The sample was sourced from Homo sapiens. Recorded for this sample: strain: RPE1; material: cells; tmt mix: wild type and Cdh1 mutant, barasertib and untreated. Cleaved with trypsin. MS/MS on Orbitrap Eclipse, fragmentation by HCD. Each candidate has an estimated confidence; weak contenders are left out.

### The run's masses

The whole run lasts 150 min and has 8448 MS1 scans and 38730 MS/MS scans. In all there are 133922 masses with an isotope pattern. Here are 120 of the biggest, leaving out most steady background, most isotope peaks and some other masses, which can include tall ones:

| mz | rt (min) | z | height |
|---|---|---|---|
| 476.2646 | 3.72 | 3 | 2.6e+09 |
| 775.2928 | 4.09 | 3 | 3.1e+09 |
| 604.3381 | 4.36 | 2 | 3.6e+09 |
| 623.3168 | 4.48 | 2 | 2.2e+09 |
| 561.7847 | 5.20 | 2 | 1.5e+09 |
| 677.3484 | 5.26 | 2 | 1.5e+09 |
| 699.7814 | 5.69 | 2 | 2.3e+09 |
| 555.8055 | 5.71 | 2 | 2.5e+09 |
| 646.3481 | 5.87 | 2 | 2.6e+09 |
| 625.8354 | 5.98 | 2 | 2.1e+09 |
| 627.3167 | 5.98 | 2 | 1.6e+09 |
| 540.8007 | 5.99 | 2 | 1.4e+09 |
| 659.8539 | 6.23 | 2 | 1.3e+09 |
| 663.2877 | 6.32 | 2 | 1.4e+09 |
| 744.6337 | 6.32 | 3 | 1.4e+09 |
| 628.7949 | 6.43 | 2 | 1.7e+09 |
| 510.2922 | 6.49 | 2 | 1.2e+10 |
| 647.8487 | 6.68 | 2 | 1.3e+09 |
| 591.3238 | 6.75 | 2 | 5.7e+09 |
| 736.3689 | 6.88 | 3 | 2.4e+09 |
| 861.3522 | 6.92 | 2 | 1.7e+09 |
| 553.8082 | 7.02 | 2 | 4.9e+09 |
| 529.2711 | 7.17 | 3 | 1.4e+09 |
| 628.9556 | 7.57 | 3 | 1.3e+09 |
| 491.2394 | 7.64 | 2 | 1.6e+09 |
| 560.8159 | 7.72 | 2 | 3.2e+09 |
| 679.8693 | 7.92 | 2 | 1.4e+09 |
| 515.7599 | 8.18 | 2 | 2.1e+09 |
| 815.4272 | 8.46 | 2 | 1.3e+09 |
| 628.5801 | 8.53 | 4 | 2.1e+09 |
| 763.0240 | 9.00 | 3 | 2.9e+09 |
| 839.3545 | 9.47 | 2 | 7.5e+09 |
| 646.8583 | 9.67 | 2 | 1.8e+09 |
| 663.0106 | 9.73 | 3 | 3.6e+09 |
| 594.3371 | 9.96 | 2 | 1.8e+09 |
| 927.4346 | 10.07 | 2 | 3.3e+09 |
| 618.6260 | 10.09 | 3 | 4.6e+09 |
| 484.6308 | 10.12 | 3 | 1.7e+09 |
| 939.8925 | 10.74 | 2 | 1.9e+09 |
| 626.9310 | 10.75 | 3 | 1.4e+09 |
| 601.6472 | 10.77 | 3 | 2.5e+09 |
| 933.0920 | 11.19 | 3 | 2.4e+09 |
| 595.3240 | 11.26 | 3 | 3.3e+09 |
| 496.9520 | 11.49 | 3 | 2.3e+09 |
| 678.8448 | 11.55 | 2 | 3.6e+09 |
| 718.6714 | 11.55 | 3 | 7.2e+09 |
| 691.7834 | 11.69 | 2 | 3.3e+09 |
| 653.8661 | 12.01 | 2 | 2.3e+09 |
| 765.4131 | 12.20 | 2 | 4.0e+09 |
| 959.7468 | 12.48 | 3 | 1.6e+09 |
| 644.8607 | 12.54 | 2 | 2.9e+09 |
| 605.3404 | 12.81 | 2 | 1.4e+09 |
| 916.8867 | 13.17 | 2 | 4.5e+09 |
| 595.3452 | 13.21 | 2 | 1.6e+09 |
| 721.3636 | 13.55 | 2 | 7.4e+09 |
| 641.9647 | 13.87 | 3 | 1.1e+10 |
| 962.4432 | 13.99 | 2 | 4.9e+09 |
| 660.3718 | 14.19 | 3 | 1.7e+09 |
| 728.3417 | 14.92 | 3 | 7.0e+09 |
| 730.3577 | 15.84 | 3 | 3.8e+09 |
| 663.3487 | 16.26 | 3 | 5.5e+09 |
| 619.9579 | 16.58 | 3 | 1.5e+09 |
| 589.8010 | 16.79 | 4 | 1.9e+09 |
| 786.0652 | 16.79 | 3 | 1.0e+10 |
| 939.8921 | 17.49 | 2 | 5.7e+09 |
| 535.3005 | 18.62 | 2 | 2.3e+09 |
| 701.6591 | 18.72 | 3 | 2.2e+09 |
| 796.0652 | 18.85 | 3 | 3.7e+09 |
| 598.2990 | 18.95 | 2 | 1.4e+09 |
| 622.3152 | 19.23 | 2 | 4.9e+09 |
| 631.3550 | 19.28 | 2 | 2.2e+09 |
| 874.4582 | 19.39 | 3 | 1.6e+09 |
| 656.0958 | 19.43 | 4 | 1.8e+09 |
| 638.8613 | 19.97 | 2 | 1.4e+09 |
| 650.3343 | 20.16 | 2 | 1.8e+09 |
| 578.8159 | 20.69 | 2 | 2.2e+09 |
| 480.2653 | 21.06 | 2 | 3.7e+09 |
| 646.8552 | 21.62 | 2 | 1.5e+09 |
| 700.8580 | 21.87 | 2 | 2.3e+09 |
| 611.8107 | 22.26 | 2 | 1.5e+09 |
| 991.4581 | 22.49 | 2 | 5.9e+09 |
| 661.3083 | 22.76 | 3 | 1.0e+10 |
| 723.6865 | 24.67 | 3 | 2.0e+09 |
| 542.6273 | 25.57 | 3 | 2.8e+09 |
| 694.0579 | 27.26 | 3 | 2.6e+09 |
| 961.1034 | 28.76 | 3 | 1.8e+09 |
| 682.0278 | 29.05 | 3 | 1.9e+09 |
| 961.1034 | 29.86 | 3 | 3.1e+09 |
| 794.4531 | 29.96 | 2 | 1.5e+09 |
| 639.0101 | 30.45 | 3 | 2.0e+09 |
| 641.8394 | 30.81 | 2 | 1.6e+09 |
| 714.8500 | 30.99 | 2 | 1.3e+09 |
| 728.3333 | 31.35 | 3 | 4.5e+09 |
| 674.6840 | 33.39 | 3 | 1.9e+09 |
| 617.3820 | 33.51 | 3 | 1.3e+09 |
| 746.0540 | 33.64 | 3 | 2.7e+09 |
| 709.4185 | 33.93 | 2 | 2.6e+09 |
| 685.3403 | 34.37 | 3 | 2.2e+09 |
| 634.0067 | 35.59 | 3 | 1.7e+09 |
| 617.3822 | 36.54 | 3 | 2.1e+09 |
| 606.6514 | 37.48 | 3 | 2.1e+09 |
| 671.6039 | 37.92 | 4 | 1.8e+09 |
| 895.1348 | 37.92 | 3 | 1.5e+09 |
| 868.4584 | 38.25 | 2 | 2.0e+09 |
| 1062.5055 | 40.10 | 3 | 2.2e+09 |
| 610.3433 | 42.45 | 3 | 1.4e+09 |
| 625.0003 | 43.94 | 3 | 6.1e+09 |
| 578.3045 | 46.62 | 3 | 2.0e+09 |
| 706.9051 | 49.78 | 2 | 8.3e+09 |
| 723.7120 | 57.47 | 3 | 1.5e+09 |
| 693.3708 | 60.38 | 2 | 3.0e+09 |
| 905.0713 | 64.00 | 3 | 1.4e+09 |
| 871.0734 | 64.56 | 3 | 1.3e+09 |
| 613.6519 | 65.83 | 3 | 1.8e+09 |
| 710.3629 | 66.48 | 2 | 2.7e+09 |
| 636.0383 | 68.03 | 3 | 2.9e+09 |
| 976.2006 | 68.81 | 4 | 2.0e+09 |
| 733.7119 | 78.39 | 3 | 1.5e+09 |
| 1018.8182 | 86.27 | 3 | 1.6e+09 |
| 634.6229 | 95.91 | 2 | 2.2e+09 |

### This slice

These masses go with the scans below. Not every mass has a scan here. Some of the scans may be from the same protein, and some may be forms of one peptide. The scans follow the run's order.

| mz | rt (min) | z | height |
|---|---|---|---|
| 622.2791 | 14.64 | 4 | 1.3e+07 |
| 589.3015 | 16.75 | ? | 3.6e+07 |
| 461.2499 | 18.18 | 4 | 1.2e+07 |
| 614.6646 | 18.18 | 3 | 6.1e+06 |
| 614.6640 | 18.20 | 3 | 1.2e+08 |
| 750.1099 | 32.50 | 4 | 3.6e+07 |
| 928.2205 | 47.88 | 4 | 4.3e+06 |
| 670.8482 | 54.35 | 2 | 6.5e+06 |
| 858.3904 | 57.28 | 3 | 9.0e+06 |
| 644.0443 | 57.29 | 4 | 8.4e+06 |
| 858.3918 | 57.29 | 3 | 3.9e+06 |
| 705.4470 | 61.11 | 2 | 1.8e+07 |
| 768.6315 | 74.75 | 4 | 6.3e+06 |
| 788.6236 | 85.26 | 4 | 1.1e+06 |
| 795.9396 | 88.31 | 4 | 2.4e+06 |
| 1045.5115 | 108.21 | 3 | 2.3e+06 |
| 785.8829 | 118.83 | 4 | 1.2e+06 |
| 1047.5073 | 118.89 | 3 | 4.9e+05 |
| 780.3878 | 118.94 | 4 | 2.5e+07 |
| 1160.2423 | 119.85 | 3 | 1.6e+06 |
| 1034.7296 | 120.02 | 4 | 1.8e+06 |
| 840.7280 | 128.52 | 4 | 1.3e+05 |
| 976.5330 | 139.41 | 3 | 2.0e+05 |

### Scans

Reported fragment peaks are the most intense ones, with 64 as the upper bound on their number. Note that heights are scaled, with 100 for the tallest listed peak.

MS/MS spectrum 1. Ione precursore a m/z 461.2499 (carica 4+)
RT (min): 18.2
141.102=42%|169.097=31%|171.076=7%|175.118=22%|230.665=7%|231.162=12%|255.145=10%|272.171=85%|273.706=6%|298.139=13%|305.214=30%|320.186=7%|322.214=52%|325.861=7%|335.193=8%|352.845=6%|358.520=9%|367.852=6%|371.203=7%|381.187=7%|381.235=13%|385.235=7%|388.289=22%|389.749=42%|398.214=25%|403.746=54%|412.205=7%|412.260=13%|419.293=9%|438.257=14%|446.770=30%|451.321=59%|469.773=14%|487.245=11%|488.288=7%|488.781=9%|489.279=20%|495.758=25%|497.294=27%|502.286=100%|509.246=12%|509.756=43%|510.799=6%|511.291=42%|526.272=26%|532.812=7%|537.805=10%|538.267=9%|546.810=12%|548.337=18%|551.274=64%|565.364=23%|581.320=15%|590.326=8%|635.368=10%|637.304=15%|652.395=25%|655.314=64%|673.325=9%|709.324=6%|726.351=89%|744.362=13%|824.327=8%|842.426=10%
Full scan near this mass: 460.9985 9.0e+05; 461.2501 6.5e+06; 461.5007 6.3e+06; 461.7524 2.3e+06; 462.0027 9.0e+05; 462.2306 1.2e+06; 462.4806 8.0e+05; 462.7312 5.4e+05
Hits: {"(tmtpro)-RLS(ph)YNTASNK(tmtpro)": "high"}
Identified fragments: b1 2+ 231.162; intact tag 305.214; b3-H3PO4 2+ 322.214; b3 2+ 371.203; b4-H3PO4 2+ 403.746; y1 451.321; b5 2+ 509.756; b6-H3PO4 2+ 511.291; b7-H3PO4 2+ 546.810; y2-NH3 548.337; b6-H2O 2+ 551.274; y2 565.364; b8-H3PO4 2+ 590.326; y3-NH3 635.368; y3 652.395

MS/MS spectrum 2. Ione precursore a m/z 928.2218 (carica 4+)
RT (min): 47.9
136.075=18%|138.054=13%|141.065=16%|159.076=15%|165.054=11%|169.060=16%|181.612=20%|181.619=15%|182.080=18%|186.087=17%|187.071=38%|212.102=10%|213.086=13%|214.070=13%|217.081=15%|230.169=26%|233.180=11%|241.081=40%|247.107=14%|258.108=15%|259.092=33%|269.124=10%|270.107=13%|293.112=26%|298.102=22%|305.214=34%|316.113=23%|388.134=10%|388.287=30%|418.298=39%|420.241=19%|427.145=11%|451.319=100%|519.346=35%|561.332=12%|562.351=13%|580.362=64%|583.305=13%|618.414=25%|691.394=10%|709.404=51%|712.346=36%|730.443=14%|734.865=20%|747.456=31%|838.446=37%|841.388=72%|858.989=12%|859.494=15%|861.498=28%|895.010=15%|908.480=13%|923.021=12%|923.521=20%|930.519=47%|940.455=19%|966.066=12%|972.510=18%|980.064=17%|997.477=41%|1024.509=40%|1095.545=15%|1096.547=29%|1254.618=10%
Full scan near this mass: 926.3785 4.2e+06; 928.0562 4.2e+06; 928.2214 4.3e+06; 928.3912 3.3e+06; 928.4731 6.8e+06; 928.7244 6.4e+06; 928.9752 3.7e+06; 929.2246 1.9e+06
Hits: {"(tmtpro)-LTVENS(ph)PK(tmtpro)QEAGISEGQGTAGEEEEK(tmtpro)": "high"}
Identified fragments: internal EAG 258.108; internal GEE-H2O 298.102; intact tag 305.214; internal GEE 316.113; internal EEE 388.134; b1 418.298; y1 451.319; b2 519.346; y2-H2O 562.351; y2 580.362; b3 618.414; y3-H2O 691.394; y3 709.404; b8-H3PO4 2+ 730.443; b4 747.456; y4 838.446; b10-H3PO4 2+ 858.989; b10-H3PO4 2+ isotope 859.494; b5 861.498; b12-H3PO4 2+ 923.021; b12-H3PO4 2+ isotope 923.521; b6-H3PO4 930.519; y6 1024.509; y7 1095.545

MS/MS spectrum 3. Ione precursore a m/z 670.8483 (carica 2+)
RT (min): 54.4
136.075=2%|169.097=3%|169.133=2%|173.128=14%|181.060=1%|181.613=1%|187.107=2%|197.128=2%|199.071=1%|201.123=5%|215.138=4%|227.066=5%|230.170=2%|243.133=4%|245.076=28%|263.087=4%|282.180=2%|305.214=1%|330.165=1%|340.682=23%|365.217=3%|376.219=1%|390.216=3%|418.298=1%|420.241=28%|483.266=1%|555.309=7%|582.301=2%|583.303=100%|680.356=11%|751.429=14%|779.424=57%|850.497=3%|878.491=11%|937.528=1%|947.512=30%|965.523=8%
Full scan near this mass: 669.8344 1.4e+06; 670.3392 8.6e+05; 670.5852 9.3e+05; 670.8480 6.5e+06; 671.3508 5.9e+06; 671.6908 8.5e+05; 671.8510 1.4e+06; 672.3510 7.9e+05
Hits: {"(tmtpro)-DYPVVSIED": "high"}
Identified fragments: Imm-Y 136.075; internal VS-H2O 169.097; internal PV-CO 169.133; internal SI-CO 173.128; internal VS 187.107; internal PV 197.128; internal SI 201.123; internal IE-CO 215.138; internal IE 243.133; y2-H2O 245.076; y2 263.087; intact tag 305.214; internal SIE 330.165; b1 420.241; a2 555.309; b2 583.303; b3 680.356; a4 751.429; b4 779.424; a5 850.497; b5 878.491; a6 937.528; b6-H2O 947.512; b6 965.523

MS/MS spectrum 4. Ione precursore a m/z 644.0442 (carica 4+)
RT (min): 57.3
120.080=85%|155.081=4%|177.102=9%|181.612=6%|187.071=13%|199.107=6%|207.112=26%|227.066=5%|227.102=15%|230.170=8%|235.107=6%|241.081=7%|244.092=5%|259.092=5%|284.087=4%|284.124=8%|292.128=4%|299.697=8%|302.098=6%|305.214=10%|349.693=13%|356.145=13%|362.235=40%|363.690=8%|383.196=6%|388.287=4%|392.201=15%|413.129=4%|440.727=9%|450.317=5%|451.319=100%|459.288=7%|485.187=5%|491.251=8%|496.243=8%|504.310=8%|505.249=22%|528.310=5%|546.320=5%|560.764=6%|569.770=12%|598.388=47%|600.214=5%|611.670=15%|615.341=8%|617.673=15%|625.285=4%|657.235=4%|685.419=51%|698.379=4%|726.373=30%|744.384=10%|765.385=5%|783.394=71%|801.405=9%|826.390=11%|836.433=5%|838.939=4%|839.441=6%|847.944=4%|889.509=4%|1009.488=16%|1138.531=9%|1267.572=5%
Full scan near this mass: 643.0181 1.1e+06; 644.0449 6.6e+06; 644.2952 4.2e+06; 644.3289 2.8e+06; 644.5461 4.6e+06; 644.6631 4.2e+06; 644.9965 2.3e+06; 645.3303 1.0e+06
Hits: {"(tmtpro)-GPSS(ph)EGPEEEDGEGFSFK(tmtpro)": "fairly high", "(tmtpro)-GPS(ph)SEGPEEEDGEGFSFK(tmtpro)": "very low"}
Identified fragments, taking the likeliest candidate: Imm-F 120.080; internal GP 155.081; internal EG 187.071; internal PE-CO 199.107; internal FS-CO 207.112; internal PE 227.102; internal FS 235.107; internal EE-H2O 241.081; internal GEG 244.092; internal EE 259.092; internal EDG-H2O 284.087; internal EGP 284.124; internal GFS 292.128; y2 2+ 299.697; internal EDG 302.098; intact tag 305.214; internal PEE 356.145; b1 362.235; y1 451.319; b2 459.288; internal PEEE 485.187; b3-H2O 528.310; b3 546.320; y2 598.388; internal PEEED 600.214; b4-H3PO4 615.341; internal PEEEDG 657.235; y3 685.419; b5-H3PO4 744.384; b6-H3PO4 801.405; y5 889.509

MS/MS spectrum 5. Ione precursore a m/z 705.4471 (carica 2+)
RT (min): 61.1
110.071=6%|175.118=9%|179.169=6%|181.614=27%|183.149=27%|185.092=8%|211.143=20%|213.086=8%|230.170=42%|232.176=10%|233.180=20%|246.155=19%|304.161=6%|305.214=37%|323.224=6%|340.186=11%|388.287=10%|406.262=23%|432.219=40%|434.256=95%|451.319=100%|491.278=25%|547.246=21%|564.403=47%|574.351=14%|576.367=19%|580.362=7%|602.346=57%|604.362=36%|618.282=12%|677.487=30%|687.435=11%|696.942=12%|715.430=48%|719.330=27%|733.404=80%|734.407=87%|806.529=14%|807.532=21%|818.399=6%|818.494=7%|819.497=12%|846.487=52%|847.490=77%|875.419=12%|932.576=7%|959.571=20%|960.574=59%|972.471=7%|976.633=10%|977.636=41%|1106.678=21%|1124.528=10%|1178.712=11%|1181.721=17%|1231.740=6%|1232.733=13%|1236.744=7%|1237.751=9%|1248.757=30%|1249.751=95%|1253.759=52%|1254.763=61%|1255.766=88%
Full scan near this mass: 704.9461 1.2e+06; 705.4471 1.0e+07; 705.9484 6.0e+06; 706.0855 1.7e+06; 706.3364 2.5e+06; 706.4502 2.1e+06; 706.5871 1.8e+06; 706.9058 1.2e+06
Hits: {"(tmtpro)-EGLELLK(tmtpro)": "fairly high"}
Identified fragments: intact tag 305.214; a1 406.262; b1 434.256; y1 451.319; b2 491.278; y2 564.403; a3 576.367; b3 604.362; y3 677.487; b4 733.404; y4 806.529; a5 818.494; b5 846.487; b6 959.571; y6 976.633

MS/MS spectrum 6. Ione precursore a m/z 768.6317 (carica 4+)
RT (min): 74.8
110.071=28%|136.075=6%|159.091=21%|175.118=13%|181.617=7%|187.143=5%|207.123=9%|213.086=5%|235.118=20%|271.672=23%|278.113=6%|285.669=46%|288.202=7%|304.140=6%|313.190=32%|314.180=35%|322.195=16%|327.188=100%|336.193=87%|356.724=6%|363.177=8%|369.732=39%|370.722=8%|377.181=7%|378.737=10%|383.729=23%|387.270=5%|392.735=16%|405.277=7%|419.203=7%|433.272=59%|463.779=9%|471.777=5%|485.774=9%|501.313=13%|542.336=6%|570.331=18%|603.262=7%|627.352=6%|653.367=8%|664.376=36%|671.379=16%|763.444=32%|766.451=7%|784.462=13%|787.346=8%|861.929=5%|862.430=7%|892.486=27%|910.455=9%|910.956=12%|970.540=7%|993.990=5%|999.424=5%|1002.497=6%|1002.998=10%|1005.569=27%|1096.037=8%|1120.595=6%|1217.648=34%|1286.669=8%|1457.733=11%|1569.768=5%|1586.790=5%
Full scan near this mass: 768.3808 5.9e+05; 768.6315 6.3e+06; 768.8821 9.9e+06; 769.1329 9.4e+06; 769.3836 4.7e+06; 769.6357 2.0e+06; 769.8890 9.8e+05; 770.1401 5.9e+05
Hits: {"(tmtpro)-QHTIWPSPHQGNS(ph)PDLEVYNVIR": "high"}
Identified fragments: Imm-H 110.071; Imm-Y 136.075; Imm-W 159.091; y1 175.118; internal PH-CO 207.123; internal PD 213.086; internal PH 235.118; internal YN 278.113; b2 2+ 285.669; y2 288.202; b3-H2O 2+ 327.188; b3 2+ 336.193; internal PHQ 363.177; internal VYN 377.181; b4-H2O 2+ 383.729; y3 387.270; b4 2+ 392.735; a1 405.277; internal PSPH 419.203; b1 433.272; b5 2+ 485.774; y4 501.313; a2 542.336; b2 570.331; b3-H2O 653.367; y5 664.376; b3 671.379; y6 763.444; b4-H2O 766.451; b4 784.462; y15-H3PO4 2+ 861.929; y15-H3PO4 2+ isotope 862.430; y7 892.486; y16-H3PO4 2+ 910.455; y16-H3PO4 2+ isotope 910.956; b5 970.540; y18-H3PO4 2+ 1002.497; y18-H3PO4 2+ isotope 1002.998; y8 1005.569; y9 1120.595; y10 1217.648; y11-H3PO4 1286.669; y13-H3PO4 1457.733

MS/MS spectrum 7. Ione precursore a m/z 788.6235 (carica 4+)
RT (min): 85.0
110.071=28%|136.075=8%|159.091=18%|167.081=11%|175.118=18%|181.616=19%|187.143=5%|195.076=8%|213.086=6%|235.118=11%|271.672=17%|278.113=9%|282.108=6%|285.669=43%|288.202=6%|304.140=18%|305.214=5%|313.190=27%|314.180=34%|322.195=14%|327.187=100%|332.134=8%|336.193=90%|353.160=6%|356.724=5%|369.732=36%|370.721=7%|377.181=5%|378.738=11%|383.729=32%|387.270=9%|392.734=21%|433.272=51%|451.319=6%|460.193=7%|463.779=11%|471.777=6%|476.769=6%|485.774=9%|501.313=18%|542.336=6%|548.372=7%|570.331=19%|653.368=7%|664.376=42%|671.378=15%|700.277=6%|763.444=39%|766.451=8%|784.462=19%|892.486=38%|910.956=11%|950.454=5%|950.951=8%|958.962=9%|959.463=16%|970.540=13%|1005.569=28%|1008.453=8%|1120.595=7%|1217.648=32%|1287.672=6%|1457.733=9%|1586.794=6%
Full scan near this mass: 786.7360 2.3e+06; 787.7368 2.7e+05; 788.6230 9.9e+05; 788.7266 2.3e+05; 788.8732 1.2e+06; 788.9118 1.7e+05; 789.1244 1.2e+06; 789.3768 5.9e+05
Against scan 6, this peptide measures about 79.97 Da heavier. Shared peaks include scan 6's y3, y4, y5, y6, y7, y8, y9 and y10.
Hits: {"(tmtpro)-QHTIWPS(ph)PHQGNS(ph)PDLEVYNVIR": "high"}
Identified fragments: Imm-H 110.071; Imm-Y 136.075; Imm-W 159.091; y1 175.118; internal PD 213.086; internal PH 235.118; internal YN 278.113; b2 2+ 285.669; y2 288.202; intact tag 305.214; b3-H2O 2+ 327.187; b3 2+ 336.193; internal VYN 377.181; b4-H2O 2+ 383.729; y3 387.270; b4 2+ 392.734; b1 433.272; b5-H2O 2+ 476.769; b5 2+ 485.774; y4 501.313; a2 542.336; b2 570.331; b3-H2O 653.368; y5 664.376; b3 671.378; y6 763.444; b4-H2O 766.451; b4 784.462; y7 892.486; b5 970.540; y8 1005.569; y9 1120.595; y10 1217.648; y13-H3PO4 1457.733

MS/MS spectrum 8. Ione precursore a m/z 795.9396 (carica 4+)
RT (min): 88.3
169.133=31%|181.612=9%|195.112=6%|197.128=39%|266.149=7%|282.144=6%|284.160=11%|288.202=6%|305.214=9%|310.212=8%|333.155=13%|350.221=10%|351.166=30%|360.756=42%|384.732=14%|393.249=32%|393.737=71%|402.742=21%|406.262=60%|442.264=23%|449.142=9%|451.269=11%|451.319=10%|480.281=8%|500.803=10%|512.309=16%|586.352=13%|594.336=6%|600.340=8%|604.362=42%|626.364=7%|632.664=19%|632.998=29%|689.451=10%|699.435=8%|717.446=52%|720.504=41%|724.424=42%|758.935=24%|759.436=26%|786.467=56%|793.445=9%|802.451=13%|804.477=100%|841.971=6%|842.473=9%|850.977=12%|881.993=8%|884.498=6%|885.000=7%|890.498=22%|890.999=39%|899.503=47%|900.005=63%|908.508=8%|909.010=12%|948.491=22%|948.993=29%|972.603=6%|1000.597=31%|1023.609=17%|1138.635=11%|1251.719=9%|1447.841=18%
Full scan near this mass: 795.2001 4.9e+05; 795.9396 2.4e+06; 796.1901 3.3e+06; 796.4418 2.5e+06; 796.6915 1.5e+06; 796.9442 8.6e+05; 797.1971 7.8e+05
Hits: {"(tmtpro)-TPTISPVITAPPSS(ph)PVLDTSDIRK(tmtpro)": "high"}
Identified fragments: internal PV-CO 169.133; internal PP 195.112; internal PV 197.128; internal APP 266.149; internal PPS 282.144; internal SPV 284.160; intact tag 305.214; internal PVI 310.212; y3 2+ 360.756; b1 406.262; internal PPSS(ph) 449.142; y1 451.319; y6 2+ 512.309; b3-H2O 586.352; b3 604.362; y8 2+ 626.364; y14 3+ 632.664; y14 3+ isotope 632.998; a4 689.451; b4-H2O 699.435; b4 717.446; y3 720.504; y10 2+ 724.424; y11-H3PO4 2+ 758.935; y11-H3PO4 2+ isotope 759.436; b5-H2O 786.467; y12-H3PO4 2+ 802.451; b5 804.477; y13-H3PO4 2+ 850.977; y14-H3PO4 2+ 899.503; y14-H3PO4 2+ isotope 900.005; y14 2+ 948.491; y14 2+ isotope 948.993; a7 972.603; b7 1000.597; y6 1023.609; y7 1138.635; y8 1251.719; y10 1447.841

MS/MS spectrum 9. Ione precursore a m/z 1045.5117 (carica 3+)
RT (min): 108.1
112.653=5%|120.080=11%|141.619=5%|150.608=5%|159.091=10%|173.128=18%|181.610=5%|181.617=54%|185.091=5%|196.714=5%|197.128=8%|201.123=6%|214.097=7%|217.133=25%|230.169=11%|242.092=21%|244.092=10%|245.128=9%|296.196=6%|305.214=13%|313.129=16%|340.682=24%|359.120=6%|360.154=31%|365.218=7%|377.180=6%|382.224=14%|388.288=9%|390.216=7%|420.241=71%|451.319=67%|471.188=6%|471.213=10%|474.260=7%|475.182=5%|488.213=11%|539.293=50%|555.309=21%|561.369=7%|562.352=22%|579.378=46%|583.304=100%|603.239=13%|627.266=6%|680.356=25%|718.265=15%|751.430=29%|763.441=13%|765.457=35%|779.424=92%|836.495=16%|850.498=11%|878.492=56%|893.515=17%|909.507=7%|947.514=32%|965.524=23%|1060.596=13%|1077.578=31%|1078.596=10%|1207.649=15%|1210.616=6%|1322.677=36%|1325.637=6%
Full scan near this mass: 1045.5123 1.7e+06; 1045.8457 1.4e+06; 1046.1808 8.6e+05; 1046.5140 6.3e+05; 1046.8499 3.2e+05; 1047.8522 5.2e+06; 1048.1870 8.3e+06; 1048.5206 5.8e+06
Compared with scan 3, the neutral mass is about 1793.83 Da heavier. The peaks in common include that scan's b1, b2, b3, b4, b5 and b6.
Hits: {"(tmtpro)-DYPVVSIEDPFDQDDW(ox)GAWQK(tmtpro)": "medium"}
Identified fragments: Imm-F 120.080; Imm-W 159.091; internal SI-CO 173.128; internal PV 197.128; internal SI 201.123; internal PF-CO 217.133; internal DQ 244.092; internal PF 245.128; internal PVV 296.196; intact tag 305.214; internal DQD 359.120; internal DPF 360.154; b1 420.241; y1 451.319; internal DPFD 475.182; internal PFDQ 488.213; a2 555.309; y2-H2O 561.369; y2-NH3 562.352; y2 579.378; b2 583.304; internal PFDQD 603.239; b3 680.356; internal PFDQDD 718.265; a4 751.430; y3 765.457; b4 779.424; y4 836.495; a5 850.498; b5 878.492; y5 893.515; b6-H2O 947.514; b6 965.524; b7-H2O 1060.596; b8 1207.649; y7 1210.616; b9 1322.677; y8 1325.637

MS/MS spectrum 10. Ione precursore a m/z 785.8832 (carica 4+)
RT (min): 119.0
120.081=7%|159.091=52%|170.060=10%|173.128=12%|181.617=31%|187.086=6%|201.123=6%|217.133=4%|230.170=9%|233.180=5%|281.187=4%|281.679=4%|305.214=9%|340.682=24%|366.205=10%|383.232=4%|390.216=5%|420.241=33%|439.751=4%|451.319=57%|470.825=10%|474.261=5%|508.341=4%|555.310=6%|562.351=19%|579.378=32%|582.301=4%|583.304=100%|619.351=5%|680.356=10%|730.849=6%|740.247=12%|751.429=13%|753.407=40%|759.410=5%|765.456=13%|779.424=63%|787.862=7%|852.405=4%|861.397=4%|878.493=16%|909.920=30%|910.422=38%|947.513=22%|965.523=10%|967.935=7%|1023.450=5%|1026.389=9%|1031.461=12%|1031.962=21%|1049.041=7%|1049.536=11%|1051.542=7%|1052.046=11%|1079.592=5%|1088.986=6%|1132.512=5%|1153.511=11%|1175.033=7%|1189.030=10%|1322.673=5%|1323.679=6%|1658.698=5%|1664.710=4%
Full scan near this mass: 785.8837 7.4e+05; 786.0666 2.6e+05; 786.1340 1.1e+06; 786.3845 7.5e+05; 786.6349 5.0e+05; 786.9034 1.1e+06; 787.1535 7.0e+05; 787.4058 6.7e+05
Against scan 3, the neutral mass is about 1799.82 Da heavier. Shared peaks include scan 3's b1, b2, b3, b4, b5 and b6.
Hits: {"(tmtpro)-DYPVVSIEDPFDQDDWGAWQK(tmtpro) with a sodium ion in place of a proton (+21.982 Da) (unlocalised)": "fairly high"}
Identified fragments: Imm-F 120.081; Imm-W 159.091; internal SI-CO 173.128; internal SI 201.123; y2-NH3 2+ 281.679; intact tag 305.214; y3 2+ 383.232; b1 420.241; y1 451.319; a2 555.310; y2-NH3 562.351; y2 579.378; b2 583.304; b3 680.356; internal PFDQD(na)D 740.247; a4 751.429; y3 765.456; b4 779.424; y10 2+ 787.862; y11 2+ 861.397; b5 878.493; y12 2+ 909.920; y12 2+ isotope 910.422; b6-H2O 947.513; b6 965.523; y14-NH3 2+ 1023.450; y14 2+ 1031.962; y6 1079.592; b9 1322.673; b9 isotope 1323.679

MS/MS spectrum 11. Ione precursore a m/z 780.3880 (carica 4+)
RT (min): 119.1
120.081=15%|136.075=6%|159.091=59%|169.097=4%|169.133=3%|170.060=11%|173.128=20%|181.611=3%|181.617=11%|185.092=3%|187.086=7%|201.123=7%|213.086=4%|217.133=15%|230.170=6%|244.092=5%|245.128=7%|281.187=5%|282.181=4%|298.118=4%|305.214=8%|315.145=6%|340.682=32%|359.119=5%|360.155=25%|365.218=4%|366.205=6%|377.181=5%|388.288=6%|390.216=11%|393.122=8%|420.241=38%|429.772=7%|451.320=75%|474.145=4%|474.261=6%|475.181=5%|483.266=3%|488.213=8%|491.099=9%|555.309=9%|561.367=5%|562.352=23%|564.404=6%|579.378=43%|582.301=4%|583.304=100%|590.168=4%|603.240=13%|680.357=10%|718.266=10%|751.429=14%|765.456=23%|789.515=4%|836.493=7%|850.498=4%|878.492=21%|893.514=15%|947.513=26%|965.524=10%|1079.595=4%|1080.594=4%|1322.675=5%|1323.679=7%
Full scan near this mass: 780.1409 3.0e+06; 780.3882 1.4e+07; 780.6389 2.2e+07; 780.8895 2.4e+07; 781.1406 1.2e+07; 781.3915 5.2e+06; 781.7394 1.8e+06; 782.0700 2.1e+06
Against scan 10, this peptide measures about 21.98 Da lighter. Shared peaks include that scan's b3, b5, b6, b9, y1, y2, y3 and y6.
Hits: {"(tmtpro)-DYPVVSIEDPFDQDDWGAWQK(tmtpro)": "high"}
Identified fragments: Imm-F 120.081; Imm-Y 136.075; Imm-W 159.091; internal SI-CO 173.128; internal DP-CO 185.092; internal SI 201.123; internal DP 213.086; internal PF-CO 217.133; internal DQ 244.092; internal PF 245.128; intact tag 305.214; internal WQ 315.145; internal DQD 359.119; internal DPF 360.155; b1 420.241; y1 451.320; internal DQDD 474.145; internal DPFD 475.181; internal PFDQ 488.213; a2 555.309; y2-H2O 561.367; y2-NH3 562.352; y2 579.378; b2 583.304; internal PFDQD 603.240; b3 680.357; internal PFDQDD 718.266; y3 765.456; y4 836.493; a5 850.498; b5 878.492; y5 893.514; b6-H2O 947.513; b6 965.524; y6 1079.595; y6 isotope 1080.594; b9 1322.675; b9 isotope 1323.679

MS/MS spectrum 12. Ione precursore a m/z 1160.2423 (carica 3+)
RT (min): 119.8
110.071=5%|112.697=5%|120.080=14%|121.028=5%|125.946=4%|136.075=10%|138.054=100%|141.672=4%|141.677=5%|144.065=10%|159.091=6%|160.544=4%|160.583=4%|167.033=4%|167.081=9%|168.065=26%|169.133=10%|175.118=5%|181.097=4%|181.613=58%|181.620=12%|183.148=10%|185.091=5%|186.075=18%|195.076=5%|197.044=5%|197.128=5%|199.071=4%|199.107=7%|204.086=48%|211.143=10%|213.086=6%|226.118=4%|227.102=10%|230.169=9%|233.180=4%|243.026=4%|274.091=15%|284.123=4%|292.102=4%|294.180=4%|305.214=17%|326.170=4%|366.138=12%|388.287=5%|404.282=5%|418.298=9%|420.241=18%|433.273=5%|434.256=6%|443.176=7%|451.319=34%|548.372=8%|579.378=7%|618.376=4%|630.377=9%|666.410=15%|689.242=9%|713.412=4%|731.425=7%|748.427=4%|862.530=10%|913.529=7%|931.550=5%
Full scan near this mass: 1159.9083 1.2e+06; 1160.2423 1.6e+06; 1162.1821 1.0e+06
Hits: not identified

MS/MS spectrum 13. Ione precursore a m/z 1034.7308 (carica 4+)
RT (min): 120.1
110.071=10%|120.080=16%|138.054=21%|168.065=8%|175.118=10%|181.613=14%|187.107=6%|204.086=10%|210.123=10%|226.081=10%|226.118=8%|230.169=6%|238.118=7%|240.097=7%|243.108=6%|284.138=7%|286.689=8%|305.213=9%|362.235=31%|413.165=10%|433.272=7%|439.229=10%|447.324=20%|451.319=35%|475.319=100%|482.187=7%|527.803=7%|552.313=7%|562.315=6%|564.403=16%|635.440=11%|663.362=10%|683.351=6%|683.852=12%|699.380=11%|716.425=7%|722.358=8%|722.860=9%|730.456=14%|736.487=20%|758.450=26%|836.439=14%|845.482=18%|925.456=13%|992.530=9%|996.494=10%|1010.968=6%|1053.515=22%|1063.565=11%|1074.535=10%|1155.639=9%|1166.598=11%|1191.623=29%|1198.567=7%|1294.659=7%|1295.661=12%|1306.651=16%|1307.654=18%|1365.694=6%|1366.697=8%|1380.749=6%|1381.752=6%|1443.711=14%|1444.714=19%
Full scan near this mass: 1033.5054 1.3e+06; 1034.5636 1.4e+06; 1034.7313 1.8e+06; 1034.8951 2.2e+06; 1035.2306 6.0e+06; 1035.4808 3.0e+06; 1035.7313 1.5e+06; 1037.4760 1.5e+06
Hits: {"(tmtpro)-GLPWSC(cam)S(ph)VEDVQNFLSDC(cam)TIHDGAAGVHFIYTR": "medium", "(tmtpro)-GLPWSC(cam)SVEDVQNFLS(ph)DC(cam)TIHDGAAGVHFIYTR": "very low", "(tmtpro)-GLPWS(ph)C(cam)SVEDVQNFLSDC(cam)TIHDGAAGVHFIYTR": "very low"}
Identified fragments, taking the likeliest candidate: Imm-H 110.071; Imm-F 120.080; y1 175.118; internal QN 243.108; internal PW 284.138; intact tag 305.213; b1 362.235; y3 439.229; a2 447.324; b2 475.319; y4 552.313; y5 699.380; y13 2+ 722.358; y13 2+ isotope 722.860; a4 730.456; b4 758.450; y6 836.439; b5 845.482; y8 992.530; y9 1063.565; b7-H3PO4 1074.535; y11 1191.623; y12 1306.651; y12 isotope 1307.654; y13 1443.711; y13 isotope 1444.714

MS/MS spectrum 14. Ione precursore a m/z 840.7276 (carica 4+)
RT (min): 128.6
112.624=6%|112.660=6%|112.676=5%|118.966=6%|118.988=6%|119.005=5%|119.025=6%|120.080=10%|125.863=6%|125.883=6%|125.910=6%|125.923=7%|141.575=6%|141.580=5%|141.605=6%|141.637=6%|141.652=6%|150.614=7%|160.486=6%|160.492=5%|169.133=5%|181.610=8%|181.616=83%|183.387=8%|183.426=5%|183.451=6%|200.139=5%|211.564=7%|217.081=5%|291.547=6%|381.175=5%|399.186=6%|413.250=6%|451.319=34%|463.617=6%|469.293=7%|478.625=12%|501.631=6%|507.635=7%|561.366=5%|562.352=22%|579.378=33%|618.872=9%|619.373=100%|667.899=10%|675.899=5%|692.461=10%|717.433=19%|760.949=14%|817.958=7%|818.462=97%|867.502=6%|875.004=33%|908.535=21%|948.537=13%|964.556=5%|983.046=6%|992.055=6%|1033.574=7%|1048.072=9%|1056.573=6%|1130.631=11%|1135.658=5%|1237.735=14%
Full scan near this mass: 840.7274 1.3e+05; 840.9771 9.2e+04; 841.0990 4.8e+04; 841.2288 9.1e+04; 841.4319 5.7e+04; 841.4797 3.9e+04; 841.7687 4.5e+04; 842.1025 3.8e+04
Hits: {"(tmtpro)-K(tmtpro)GESLNPVSDLFSELNISEIQK(tmtpro)": "high"}
Identified fragments: Imm-F 120.080; internal ES 217.081; internal PVSD 399.186; y1 451.319; y2-H2O 561.366; b5 2+ 562.352; y2 579.378; b6 2+ 619.373; b7 2+ 667.899; y3 692.461; b8 2+ 717.433; b9 2+ 760.949; b10 2+ 818.462; b11 2+ 875.004; y5 908.535; b12 2+ 948.537; b13-H2O 2+ 983.046; b13 2+ 992.055; b14 2+ 1056.573; y7 1135.658; b6 1237.735

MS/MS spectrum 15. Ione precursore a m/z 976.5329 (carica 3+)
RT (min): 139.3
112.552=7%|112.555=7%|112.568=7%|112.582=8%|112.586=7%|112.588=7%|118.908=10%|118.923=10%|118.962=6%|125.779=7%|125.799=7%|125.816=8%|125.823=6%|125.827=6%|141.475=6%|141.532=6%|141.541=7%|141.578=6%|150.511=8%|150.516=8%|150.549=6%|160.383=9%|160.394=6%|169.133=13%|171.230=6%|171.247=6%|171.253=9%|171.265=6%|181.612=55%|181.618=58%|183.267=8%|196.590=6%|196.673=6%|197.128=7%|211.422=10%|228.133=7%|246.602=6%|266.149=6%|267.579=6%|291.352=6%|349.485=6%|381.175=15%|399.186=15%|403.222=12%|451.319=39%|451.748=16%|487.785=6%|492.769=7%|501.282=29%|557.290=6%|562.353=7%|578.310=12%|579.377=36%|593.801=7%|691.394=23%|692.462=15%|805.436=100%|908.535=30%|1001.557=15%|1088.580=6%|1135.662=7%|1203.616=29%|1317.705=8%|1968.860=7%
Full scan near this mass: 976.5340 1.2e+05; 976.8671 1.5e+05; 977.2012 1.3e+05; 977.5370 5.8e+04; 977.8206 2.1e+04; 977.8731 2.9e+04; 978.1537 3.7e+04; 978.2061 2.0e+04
Against scan 14, this peptide measures about 432.30 Da lighter. Shared peaks include scan 14's y1, y2, y3, y5 and y7. Moved by the same mass: that scan's b6 to 805.436 (b5 here).
Hits: {"(tmtpro)-GESLNPVSDLFSELNISEIQK(tmtpro)": "high"}
Identified fragments: internal PVSD 399.186; y1 451.319; y2-NH3 562.353; b3 578.310; y2 579.377; b4 691.394; y3 692.462; b5 805.436; y5 908.535; b7 1001.557; b8 1088.580; y7 1135.662; b9 1203.616

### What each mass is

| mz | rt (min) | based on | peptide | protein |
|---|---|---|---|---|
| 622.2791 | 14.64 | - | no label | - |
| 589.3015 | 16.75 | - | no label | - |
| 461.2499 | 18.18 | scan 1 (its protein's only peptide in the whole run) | (tmtpro)-RLS(ph)YNTASNK(tmtpro) | RPL34 (rests on one peptide) |
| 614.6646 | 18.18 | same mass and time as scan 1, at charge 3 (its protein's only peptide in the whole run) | (tmtpro)-RLS(ph)YNTASNK(tmtpro) | RPL34 (rests on one peptide) |
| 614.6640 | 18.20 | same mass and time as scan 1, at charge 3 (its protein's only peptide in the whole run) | (tmtpro)-RLS(ph)YNTASNK(tmtpro) | RPL34 (rests on one peptide) |
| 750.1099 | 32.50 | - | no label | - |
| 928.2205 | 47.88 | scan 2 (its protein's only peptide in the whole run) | (tmtpro)-LTVENS(ph)PK(tmtpro)QEAGISEGQGTAGEEEEK(tmtpro) | DENR (rests on one peptide) |
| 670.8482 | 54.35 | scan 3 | (tmtpro)-DYPVVSIED | ENO1 (or a close relative) |
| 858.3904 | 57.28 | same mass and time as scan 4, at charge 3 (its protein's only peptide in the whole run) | (tmtpro)-GPSS(ph)EGPEEEDGEGFSFK(tmtpro) (site uncertain) | MXRA7 (rests on one peptide) |
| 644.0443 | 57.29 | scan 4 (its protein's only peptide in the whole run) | (tmtpro)-GPSS(ph)EGPEEEDGEGFSFK(tmtpro) (site uncertain) | MXRA7 (rests on one peptide) |
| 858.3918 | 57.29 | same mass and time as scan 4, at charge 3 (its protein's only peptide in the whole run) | (tmtpro)-GPSS(ph)EGPEEEDGEGFSFK(tmtpro) (site uncertain) | MXRA7 (rests on one peptide) |
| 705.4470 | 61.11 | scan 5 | (tmtpro)-EGLELLK(tmtpro) | ENO1 (or a close relative) |
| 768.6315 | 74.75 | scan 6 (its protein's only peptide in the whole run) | (tmtpro)-QHTIWPSPHQGNS(ph)PDLEVYNVIR | LAYN (rests on one peptide) |
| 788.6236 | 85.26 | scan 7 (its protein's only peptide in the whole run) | (tmtpro)-QHTIWPS(ph)PHQGNS(ph)PDLEVYNVIR | LAYN (rests on one peptide) |
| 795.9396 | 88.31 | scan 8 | (tmtpro)-TPTISPVITAPPSS(ph)PVLDTSDIRK(tmtpro) | BICD1 |
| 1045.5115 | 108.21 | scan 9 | (tmtpro)-DYPVVSIEDPFDQDDW(ox)GAWQK(tmtpro) (uncertain) | ENO1, if the peptide is right |
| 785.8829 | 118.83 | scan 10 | (tmtpro)-DYPVVSIEDPFDQDDWGAWQK(tmtpro) and a sodium ion in place of a proton (+21.982 Da), position not fixed by the fragments | ENO1 |
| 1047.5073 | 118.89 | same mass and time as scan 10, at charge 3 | (tmtpro)-DYPVVSIEDPFDQDDWGAWQK(tmtpro) with a sodium ion in place of a proton (+21.982 Da) (unlocalised) | ENO1 |
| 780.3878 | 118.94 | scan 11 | (tmtpro)-DYPVVSIEDPFDQDDWGAWQK(tmtpro) | ENO1 |
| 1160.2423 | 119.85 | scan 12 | no label | - |
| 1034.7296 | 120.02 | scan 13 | (tmtpro)-GLPWSC(cam)S(ph)VEDVQNFLSDC(cam)TIHDGAAGVHFIYTR (site uncertain) | HNRNPF |
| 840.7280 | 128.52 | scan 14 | (tmtpro)-K(tmtpro)GESLNPVSDLFSELNISEIQK(tmtpro) | BICD1 |
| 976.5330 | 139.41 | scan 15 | (tmtpro)-GESLNPVSDLFSELNISEIQK(tmtpro) | BICD1 |

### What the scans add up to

- Scans 3, 5, 10 and 11: 3 peptides of Alpha-enolase (ENO1, P06733). These scans cover residues 222-228 and 286-306 of its 434 residues. 2 of the peptides could also come from a close relative. Scan 9 may belong here too.
- Scans 8, 14 and 15: 3 peptides of Protein bicaudal D homolog 1 (BICD1, Q96G01). These scans cover residues 307-328 and 597-620 of its 975 residues.